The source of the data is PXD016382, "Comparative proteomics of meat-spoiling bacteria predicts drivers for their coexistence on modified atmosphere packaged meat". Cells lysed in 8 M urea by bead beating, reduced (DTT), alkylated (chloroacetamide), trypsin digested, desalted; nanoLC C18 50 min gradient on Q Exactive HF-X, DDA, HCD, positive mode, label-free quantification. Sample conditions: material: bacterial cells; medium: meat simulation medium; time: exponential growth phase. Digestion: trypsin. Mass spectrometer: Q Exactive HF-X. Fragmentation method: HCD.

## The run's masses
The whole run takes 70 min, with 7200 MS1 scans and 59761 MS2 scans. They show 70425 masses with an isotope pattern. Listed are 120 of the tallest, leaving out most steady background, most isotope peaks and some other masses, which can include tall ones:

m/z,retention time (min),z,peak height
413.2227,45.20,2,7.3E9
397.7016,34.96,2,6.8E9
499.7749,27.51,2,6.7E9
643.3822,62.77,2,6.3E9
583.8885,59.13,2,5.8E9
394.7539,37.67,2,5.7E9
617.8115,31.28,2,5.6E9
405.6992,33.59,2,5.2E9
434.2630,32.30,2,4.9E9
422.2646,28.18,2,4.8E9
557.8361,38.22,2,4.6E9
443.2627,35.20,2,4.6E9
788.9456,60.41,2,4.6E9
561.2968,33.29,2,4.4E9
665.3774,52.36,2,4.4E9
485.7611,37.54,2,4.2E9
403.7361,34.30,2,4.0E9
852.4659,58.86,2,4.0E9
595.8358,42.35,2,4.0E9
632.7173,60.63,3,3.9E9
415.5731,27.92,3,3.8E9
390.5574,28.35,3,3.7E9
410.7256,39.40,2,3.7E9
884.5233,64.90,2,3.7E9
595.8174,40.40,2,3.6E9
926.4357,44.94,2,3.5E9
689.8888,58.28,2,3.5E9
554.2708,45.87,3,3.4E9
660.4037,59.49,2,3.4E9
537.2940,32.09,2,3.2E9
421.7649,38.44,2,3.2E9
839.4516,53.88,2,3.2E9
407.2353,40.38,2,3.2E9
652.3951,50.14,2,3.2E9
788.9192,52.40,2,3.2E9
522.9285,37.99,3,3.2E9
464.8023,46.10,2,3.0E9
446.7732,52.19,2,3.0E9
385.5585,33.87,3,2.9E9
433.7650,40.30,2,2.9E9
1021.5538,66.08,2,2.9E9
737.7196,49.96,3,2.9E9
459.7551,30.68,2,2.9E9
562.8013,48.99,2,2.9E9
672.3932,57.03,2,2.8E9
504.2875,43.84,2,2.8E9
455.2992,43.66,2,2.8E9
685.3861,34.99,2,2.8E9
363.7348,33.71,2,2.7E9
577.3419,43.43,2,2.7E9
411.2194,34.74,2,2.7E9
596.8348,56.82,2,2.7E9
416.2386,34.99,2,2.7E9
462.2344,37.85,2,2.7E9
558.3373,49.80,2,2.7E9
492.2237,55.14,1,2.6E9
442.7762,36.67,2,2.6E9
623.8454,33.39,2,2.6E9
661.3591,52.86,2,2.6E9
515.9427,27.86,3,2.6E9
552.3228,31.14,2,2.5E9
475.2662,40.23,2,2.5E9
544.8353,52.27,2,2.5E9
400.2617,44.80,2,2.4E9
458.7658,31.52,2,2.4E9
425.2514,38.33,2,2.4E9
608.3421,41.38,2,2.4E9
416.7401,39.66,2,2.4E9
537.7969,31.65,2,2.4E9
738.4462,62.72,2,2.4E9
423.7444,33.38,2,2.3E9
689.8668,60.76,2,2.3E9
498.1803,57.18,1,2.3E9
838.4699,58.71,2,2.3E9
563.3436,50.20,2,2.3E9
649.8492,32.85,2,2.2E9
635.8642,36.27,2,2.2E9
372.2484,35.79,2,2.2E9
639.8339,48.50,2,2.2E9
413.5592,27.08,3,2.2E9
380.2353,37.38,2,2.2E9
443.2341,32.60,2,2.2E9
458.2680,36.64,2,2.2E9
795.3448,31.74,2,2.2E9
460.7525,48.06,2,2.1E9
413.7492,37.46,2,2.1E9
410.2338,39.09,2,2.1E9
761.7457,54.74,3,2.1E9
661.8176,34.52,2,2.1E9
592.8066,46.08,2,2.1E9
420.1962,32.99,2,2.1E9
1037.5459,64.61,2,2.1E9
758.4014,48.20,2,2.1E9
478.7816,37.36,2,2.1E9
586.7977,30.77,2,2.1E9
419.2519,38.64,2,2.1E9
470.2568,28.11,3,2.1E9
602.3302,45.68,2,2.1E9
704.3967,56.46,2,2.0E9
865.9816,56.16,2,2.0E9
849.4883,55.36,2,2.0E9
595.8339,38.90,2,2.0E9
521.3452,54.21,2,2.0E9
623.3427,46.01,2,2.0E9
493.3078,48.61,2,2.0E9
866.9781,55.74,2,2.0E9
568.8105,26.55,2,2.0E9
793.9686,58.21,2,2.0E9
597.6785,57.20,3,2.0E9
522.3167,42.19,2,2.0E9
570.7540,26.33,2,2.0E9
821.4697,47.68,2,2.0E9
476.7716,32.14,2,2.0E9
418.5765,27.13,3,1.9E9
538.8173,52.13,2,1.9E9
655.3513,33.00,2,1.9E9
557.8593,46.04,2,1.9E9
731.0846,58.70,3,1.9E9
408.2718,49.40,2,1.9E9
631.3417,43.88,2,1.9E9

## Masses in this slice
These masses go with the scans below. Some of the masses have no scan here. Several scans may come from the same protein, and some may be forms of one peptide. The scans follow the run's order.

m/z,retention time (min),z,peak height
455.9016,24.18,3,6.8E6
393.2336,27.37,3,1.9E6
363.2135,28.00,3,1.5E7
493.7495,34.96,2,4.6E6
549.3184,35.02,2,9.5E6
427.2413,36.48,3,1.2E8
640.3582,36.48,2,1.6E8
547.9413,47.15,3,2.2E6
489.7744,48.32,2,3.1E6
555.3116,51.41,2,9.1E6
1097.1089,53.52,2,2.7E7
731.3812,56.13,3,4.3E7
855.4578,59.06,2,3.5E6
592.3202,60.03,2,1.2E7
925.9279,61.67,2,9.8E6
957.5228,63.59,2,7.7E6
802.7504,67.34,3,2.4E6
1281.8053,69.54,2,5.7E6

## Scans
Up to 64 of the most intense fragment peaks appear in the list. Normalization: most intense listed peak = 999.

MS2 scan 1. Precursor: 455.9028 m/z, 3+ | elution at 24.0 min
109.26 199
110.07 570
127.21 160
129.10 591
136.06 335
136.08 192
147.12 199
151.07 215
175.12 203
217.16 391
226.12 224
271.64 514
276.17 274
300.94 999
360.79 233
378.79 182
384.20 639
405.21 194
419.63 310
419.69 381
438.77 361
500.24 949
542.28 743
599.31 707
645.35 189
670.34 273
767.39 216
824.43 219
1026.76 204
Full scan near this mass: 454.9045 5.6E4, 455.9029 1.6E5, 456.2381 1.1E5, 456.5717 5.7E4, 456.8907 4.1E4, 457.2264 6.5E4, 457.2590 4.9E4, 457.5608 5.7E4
Interpreted peaks:
m/z 110.07: Imm-H
m/z 136.06: b2-17^2
m/z 175.12: y1
m/z 226.12: internal PQ
m/z 271.64: y4^2
m/z 276.17: y2
m/z 384.20: y6^2
m/z 405.21: y3
m/z 500.24: b4
m/z 542.28: y4
m/z 599.31: b5
m/z 670.34: y5
m/z 767.39: y6
m/z 824.43: b7
Matches:
1. MRPDVPQHETR	secure, 99%
From: Acetyltransferase (CNY62_03100, A0A291KJG0)

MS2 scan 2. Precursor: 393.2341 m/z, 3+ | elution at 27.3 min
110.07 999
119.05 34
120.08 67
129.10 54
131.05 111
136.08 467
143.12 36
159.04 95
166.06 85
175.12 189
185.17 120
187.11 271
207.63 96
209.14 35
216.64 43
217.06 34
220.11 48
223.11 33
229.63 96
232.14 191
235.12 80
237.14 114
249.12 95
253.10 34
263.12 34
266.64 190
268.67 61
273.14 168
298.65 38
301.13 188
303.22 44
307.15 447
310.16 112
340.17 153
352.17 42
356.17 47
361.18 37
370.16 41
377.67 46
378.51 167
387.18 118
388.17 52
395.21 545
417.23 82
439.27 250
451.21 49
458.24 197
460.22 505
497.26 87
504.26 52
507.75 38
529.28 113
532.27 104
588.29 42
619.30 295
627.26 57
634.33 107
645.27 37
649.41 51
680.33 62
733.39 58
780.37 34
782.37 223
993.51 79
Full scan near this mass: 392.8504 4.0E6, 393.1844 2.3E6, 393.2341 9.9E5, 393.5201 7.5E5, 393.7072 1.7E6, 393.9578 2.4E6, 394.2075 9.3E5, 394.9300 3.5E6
Interpreted peaks: none
Matches: unassigned

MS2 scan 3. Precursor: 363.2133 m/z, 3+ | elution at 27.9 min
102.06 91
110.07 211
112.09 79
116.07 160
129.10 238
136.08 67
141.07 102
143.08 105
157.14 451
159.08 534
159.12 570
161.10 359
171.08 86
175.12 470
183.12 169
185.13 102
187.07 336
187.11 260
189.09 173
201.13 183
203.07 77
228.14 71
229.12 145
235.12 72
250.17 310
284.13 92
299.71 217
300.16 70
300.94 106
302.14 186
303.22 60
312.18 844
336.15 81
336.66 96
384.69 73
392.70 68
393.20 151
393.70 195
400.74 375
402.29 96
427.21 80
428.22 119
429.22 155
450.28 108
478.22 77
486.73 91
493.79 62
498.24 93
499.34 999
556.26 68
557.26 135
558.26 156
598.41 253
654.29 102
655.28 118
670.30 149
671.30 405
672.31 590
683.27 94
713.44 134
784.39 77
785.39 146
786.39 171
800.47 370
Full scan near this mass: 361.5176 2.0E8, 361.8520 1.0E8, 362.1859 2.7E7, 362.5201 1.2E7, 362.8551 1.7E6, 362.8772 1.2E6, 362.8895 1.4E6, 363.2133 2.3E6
Interpreted peaks: none
Matches: not identified

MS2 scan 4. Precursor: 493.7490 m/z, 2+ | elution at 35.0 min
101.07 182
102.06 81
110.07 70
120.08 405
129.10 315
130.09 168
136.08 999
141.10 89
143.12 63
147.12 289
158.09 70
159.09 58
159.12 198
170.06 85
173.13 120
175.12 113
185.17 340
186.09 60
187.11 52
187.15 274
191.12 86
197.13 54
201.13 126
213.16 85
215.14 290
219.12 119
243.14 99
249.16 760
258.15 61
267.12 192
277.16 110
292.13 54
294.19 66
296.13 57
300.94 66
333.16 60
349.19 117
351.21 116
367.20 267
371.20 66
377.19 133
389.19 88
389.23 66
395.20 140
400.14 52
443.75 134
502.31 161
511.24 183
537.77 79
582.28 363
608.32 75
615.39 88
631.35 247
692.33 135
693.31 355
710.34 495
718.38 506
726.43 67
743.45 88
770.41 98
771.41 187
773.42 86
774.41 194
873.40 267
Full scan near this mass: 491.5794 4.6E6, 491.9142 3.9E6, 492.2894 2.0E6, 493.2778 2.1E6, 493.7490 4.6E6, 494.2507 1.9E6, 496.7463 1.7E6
Interpreted peaks:
m/z 101.07: Imm-Q
m/z 120.08: Imm-F
m/z 129.10: y1-18
m/z 130.09: y1-17
m/z 136.08: Imm-Y
m/z 147.12: y1
m/z 249.16: a2
m/z 277.16: b2
m/z 292.13: internal YQ
m/z 294.19: y2
m/z 351.21: y3
m/z 511.24: y4
m/z 582.28: y5
m/z 693.31: b6
m/z 710.34: y6
Matches:
1. LYQAC(cam)GFK	secure, 99%
From: N-acetyltransferase (CNY62_03565, A0A291BWH0)

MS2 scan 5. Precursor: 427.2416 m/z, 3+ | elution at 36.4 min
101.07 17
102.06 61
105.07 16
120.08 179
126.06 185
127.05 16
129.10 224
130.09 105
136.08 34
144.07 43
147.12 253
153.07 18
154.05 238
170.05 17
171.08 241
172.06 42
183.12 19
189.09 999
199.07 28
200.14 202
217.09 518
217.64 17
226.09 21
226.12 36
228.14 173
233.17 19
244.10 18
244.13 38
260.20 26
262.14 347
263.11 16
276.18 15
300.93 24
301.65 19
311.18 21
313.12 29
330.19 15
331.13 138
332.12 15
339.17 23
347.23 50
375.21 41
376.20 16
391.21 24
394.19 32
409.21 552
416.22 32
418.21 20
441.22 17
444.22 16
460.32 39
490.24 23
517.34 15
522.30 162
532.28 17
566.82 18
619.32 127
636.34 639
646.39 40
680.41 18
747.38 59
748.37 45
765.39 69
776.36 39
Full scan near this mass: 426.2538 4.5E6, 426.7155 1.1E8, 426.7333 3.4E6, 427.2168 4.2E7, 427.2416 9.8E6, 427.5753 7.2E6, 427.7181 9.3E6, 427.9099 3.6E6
Interpreted peaks:
m/z 101.07: Imm-Q
m/z 102.06: Imm-E
m/z 120.08: Imm-F
m/z 129.10: y1-18
m/z 130.09: y1-17
m/z 147.12: y1
m/z 260.20: y2
m/z 276.18: b2
m/z 347.23: y3
m/z 460.32: y4
m/z 566.82: y10^2
m/z 646.39: y6
Matches:
1. FKTEQGELSLK	probable, 90%
From: Biotin carboxyl carrier protein of acetyl-CoA carboxylase (accB, A0A1D2L755)
Further peaks fit a co-eluting peptide: SENIFDK (2+, m/z 426.72): b2 217.09, y2 262.14, b3 331.13, y3 409.21, y4 522.30, y5 636.34, y6 765.39

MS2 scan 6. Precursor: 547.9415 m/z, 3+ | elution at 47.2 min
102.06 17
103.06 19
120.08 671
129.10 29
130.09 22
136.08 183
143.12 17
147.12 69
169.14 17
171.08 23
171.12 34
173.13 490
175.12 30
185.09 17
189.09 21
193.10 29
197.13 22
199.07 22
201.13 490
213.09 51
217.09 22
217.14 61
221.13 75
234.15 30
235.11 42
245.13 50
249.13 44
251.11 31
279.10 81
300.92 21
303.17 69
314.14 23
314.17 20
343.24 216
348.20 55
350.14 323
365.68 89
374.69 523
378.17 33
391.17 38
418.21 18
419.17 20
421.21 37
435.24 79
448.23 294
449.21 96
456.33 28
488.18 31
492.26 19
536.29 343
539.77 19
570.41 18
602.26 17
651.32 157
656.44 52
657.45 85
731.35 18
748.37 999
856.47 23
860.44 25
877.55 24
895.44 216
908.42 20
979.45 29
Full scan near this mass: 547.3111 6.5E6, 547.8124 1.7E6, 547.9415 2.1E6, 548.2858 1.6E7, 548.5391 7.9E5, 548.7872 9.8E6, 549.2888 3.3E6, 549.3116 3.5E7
Interpreted peaks:
m/z 120.08: Imm-F
m/z 136.08: Imm-Y
m/z 175.12: y1
m/z 221.13: a2
m/z 249.13: b2
m/z 539.77: y10^2
m/z 908.42: y8
m/z 979.45: y9
Matches:
1. TFAPFVAGASHMSYR	favoured, 70%
2. other	outside chance, 30%
From: Cytochrome O ubiquinol oxidase (BTBSAS_260008, A0A1D2KYQ8), if the peptide is right
Further peaks fit a co-eluting peptide: SLFPDTPYR (2+, m/z 548.29): b2 201.13, b3 348.20, y3 435.24, y4 536.29, y5 651.32, y6 748.37, y7 895.44

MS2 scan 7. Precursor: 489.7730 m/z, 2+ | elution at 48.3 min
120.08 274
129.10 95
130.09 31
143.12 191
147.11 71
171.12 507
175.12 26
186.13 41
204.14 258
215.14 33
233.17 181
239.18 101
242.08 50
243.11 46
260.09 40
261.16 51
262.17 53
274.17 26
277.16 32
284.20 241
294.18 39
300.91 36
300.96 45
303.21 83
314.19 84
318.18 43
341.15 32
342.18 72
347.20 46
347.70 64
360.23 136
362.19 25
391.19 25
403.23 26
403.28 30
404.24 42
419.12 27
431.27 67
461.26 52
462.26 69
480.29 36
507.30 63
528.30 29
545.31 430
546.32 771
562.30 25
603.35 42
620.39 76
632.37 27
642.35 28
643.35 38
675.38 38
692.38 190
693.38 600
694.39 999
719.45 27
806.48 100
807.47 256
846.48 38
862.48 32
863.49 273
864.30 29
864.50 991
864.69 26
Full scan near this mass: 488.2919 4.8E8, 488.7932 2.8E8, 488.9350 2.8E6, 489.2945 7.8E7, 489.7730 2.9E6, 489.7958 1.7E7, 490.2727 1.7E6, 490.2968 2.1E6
Interpreted peaks:
m/z 120.08: Imm-F
m/z 129.10: y1-18
m/z 130.09: y1-17
m/z 147.11: y1
m/z 242.08: b3-18
m/z 260.09: b3
m/z 277.16: y2-17
m/z 294.18: y2
m/z 341.15: b4-18
m/z 360.23: y7^2
m/z 507.30: y5
m/z 603.35: y6-17
m/z 620.39: y6
m/z 719.45: y7
m/z 806.48: y8
m/z 846.48: y9-17
Matches:
1. DGSVIGGVFK	secure, 99%
From: Dicarboxylate/amino acid:cation symporter (CNY62_04585, A0A1D2LYH1)

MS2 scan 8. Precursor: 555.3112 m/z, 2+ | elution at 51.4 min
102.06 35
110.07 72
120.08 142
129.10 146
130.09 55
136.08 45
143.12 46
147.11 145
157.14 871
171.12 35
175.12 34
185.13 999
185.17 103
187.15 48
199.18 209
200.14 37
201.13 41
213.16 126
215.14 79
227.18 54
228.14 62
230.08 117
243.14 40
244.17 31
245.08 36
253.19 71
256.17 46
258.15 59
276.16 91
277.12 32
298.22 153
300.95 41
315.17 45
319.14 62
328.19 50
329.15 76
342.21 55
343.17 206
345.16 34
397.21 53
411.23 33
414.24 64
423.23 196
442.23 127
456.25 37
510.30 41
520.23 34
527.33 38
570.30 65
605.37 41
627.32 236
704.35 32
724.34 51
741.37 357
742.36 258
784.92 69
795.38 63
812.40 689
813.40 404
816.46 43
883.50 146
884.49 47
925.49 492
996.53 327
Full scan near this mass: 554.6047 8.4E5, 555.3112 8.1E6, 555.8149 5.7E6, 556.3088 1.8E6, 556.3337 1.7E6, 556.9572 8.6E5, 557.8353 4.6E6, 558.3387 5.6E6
Interpreted peaks:
m/z 102.06: Imm-E
m/z 120.08: Imm-F
m/z 129.10: y1-18
m/z 130.09: y1-17
m/z 147.11: y1
m/z 157.14: a2
m/z 185.13: b2
m/z 256.17: internal AIA
m/z 258.15: y2-18
m/z 276.16: y2
m/z 277.12: internal FE
m/z 298.22: b3
m/z 319.14: internal NGF
m/z 423.23: y3
m/z 570.30: y4
m/z 627.32: y5
m/z 724.34: y6-17
m/z 741.37: y6
m/z 795.38: y7-17
m/z 812.40: y7
m/z 925.49: y8
m/z 996.53: y9
Matches:
1. IAIANGFFEK	secure, 99%
From: Cytochrome O ubiquinol oxidase (BTBSAS_260008, A0A1D2KYQ8)

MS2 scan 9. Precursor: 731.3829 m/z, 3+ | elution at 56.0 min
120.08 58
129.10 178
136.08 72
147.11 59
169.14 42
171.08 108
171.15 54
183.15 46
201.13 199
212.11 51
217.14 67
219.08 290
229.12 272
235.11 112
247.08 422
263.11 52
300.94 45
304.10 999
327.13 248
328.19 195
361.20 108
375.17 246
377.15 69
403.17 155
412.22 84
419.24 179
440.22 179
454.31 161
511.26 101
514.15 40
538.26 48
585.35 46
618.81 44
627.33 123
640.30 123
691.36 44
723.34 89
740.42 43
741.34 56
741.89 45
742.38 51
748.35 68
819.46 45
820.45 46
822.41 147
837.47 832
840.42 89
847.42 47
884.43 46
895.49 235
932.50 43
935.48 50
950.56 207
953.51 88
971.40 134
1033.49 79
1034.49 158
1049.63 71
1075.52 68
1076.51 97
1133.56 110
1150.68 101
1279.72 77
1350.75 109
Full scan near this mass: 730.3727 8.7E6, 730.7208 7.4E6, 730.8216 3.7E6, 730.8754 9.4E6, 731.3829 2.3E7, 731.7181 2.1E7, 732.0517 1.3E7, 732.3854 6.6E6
Interpreted peaks:
m/z 129.10: y1-18
m/z 147.11: y1
m/z 201.13: internal TV
m/z 212.11: internal PN
m/z 219.08: a2
m/z 247.08: b2
m/z 304.10: b3
m/z 327.13: internal PND
m/z 375.17: a4
m/z 403.17: b4
m/z 419.24: y8^2
m/z 440.22: internal PNDI
m/z 511.26: internal PNDIA
m/z 627.33: y6
m/z 640.30: internal PNDIAE
m/z 740.42: y7
m/z 819.46: y8-18
m/z 820.45: y8-18 13C
m/z 837.47: y8
m/z 895.49: y17^2
m/z 950.56: y9
m/z 1049.63: y10
m/z 1150.68: y11
m/z 1279.72: y12
m/z 1350.75: y13
Matches:
1. DMGVPNDIAETVIPLGANTHK	secure, 99%
From: Dicarboxylate/amino acid:cation symporter (CNY62_04585, A0A1D2LYH1)
Further peaks fit a co-eluting peptide: DIVVSMDDMPPLK (2+, m/z 730.37): b2 229.12, b3 328.19, y4 454.31, y5 585.35, y9 1033.49

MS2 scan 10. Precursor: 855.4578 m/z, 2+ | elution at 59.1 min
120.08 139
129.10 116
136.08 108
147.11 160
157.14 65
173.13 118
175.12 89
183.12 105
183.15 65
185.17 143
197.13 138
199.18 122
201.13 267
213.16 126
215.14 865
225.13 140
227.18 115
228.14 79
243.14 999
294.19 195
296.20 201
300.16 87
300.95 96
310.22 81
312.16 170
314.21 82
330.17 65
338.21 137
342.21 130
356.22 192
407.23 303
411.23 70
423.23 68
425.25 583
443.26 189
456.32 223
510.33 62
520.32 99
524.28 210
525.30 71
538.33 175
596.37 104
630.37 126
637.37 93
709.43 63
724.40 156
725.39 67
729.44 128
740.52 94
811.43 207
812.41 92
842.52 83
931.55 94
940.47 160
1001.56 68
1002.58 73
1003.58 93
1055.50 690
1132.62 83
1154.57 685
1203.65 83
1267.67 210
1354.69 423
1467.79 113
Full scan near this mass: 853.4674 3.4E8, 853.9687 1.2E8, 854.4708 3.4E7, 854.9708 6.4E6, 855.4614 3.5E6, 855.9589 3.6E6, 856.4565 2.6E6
Interpreted peaks:
m/z 120.08: Imm-F
m/z 129.10: y1-18
m/z 147.11: y1
m/z 173.13: internal IS-28
m/z 183.12: internal IS-18
m/z 185.17: internal LV-28
m/z 199.18: internal II-28
m/z 201.13: internal IS
m/z 213.16: internal LV
m/z 215.14: a2
m/z 225.13: b2-18
m/z 227.18: internal II
m/z 243.14: b2
m/z 294.19: y2
m/z 296.20: internal IIS-18
m/z 314.21: internal IIS
m/z 338.21: b3-18
m/z 356.22: b3
m/z 423.23: y3
m/z 425.25: b4-18
m/z 443.26: b4
m/z 524.28: y4
m/z 538.33: b5-18
m/z 724.40: y6
m/z 725.39: y13-18^2
m/z 811.43: y7
m/z 940.47: y8
m/z 1055.50: y9
m/z 1154.57: y10
m/z 1267.67: y11
m/z 1354.69: y12
Matches:
1. EIISLVDESSLTEFK	secure, 99%
From: Biotin carboxyl carrier protein of acetyl-CoA carboxylase (accB, A0A1D2L755)

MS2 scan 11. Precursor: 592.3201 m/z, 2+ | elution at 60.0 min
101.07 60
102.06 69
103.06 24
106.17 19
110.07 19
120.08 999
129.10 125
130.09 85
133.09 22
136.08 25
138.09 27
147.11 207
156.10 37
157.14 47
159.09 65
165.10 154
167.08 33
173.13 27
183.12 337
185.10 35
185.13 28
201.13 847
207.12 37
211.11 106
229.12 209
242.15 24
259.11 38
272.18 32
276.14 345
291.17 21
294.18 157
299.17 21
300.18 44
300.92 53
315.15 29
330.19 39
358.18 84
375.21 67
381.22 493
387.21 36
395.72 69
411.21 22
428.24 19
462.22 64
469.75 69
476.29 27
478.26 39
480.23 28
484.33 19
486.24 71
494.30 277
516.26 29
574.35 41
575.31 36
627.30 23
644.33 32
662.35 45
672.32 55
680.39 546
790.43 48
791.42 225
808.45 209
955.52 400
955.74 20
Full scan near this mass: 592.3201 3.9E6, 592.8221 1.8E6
Interpreted peaks:
m/z 101.07: Imm-Q
m/z 102.06: a1
m/z 120.08: Imm-F
m/z 129.10: y1-18
m/z 130.09: y1-17
m/z 147.11: y1
m/z 159.09: Imm-W
m/z 201.13: a2
m/z 211.11: b2-18
m/z 229.12: b2
m/z 272.18: internal WL-28
m/z 276.14: internal FQ
m/z 294.18: y2
m/z 300.18: internal WL
m/z 315.15: internal QW
m/z 358.18: b3-18
m/z 375.21: internal VFQ
m/z 381.22: y3
m/z 387.21: internal WLS
m/z 395.72: y6-18^2
m/z 428.24: internal QWL
m/z 462.22: internal FQW
m/z 469.75: y7-17^2
m/z 476.29: y4-18
m/z 478.26: y7^2
m/z 486.24: b4-18
m/z 494.30: y4
m/z 575.31: internal FQWL
m/z 672.32: b5-18
m/z 680.39: y5
m/z 790.43: y6-18
m/z 791.42: y6-17
m/z 808.45: y6
m/z 955.52: y7
Matches:
1. EVFQWLSFK	secure, 99%
From: Acetyltransferase (CNY62_03100, A0A291KJG0)

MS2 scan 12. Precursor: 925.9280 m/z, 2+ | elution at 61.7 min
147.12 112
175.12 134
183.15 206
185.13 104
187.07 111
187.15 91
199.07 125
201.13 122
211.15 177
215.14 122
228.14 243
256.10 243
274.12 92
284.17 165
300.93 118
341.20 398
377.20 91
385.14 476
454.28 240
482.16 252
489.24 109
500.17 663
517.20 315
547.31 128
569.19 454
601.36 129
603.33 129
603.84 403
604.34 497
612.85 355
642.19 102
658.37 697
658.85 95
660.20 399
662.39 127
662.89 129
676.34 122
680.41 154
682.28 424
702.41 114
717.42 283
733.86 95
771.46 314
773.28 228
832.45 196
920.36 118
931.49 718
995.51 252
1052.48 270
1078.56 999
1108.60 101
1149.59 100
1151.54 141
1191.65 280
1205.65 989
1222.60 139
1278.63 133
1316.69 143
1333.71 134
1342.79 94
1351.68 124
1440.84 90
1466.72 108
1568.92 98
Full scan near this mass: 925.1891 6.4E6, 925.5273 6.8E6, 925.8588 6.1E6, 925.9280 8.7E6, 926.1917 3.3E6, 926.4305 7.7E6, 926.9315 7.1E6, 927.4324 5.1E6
Interpreted peaks:
m/z 147.12: y1
m/z 187.07: internal GE
m/z 199.07: b2
m/z 256.10: b3
m/z 274.12: internal C(cam)L
m/z 284.17: y2
m/z 341.20: y3
m/z 385.14: b4
m/z 454.28: y4
m/z 482.16: b5-18
m/z 500.17: b5
m/z 601.36: y5
m/z 642.19: b6-18
m/z 658.37: y6
m/z 660.20: b6
m/z 676.34: y11^2
m/z 733.86: y12^2
m/z 771.46: y7
m/z 773.28: b7
m/z 920.36: b8
m/z 931.49: y8
m/z 1078.56: y9
m/z 1191.65: y10
m/z 1351.68: y11
m/z 1466.72: y12
Matches:
1. TN(-nh3)GEDC(cam)LFC(cam)LGFLGHK	favoured, 75%
2. other	outside chance, 25%
From: Replication initiation control protein YabA (dnaH, A0A1D2L6U8), if the peptide is right

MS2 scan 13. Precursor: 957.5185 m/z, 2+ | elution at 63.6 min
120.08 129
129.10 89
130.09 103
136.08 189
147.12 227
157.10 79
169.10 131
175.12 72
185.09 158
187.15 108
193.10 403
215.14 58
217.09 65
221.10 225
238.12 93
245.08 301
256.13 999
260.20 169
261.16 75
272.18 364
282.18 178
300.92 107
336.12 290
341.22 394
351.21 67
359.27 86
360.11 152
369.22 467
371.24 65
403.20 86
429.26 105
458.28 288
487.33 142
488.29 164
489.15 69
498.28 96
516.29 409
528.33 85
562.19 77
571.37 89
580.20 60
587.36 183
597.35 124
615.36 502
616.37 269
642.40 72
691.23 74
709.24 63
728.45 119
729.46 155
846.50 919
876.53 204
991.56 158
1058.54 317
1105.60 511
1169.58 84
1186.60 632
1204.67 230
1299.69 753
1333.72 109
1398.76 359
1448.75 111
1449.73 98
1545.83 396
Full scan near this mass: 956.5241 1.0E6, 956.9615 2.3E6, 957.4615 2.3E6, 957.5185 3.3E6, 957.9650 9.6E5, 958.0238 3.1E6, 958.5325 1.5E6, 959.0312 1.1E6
Interpreted peaks: none
Matches: unassigned

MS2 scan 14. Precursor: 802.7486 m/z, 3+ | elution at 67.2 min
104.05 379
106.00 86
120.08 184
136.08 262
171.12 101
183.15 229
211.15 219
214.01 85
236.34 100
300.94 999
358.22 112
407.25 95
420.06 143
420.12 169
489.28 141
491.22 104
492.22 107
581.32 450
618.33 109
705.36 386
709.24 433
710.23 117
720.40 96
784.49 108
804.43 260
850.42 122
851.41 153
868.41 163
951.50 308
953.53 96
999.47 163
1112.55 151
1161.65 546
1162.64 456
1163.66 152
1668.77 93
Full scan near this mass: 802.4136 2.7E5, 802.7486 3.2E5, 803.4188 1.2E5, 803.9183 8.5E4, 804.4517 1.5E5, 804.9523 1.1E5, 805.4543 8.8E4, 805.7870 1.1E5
Interpreted peaks: none
Matches: unassigned

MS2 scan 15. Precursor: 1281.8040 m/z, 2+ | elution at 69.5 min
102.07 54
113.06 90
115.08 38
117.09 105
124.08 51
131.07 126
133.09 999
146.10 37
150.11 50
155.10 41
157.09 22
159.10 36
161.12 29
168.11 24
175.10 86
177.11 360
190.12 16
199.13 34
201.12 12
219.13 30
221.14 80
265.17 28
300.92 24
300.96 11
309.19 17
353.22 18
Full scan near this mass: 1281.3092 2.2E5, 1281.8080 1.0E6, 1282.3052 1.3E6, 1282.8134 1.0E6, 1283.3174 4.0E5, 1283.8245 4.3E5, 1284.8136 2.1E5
Interpreted peaks: none
Matches: unknown

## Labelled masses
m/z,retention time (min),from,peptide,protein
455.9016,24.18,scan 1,MRPDVPQHETR,Acetyltransferase (A0A291KJG0)
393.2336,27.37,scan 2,unassigned,-
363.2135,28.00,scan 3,unassigned,-
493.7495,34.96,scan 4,LYQAC(cam)GFK,N-acetyltransferase (A0A291BWH0)
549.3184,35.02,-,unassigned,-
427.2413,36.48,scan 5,FKTEQGELSLK,accB
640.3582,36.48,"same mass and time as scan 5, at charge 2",FKTEQGELSLK,accB
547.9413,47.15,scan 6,TFAPFVAGASHMSYR (uncertain),"Cytochrome O ubiquinol oxidase (A0A1D2KYQ8), if the peptide is right"
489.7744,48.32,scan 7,DGSVIGGVFK,Dicarboxylate/amino acid:cation symporter (A0A1D2LYH1)
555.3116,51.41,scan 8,IAIANGFFEK,Cytochrome O ubiquinol oxidase (A0A1D2KYQ8)
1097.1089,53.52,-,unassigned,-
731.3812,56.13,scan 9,DMGVPNDIAETVIPLGANTHK,Dicarboxylate/amino acid:cation symporter (A0A1D2LYH1)
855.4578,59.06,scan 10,EIISLVDESSLTEFK,accB
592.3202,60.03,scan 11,EVFQWLSFK,Acetyltransferase (A0A291KJG0)
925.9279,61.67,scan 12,TN(-nh3)GEDC(cam)LFC(cam)LGFLGHK (uncertain),"dnaH, if the peptide is right"
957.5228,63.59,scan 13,unassigned,-
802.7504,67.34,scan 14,unassigned,-
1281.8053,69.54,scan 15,unassigned,-

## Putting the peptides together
- Scans 1 and 11: 2 peptides of Acetyltransferase (CNY62_03100, A0A291KJG0). These scans cover residues 225-235 and 361-369 of its 599 residues.
- Scans 5 and 10: 2 peptides of Biotin carboxyl carrier protein of acetyl-CoA carboxylase (accB, A0A1D2L755). These scans cover residues 9-34 of its 154 residues.
- Scans 7 and 9: 2 peptides of Dicarboxylate/amino acid:cation symporter (CNY62_04585, A0A1D2LYH1). These scans cover residues 282-312 of its 417 residues.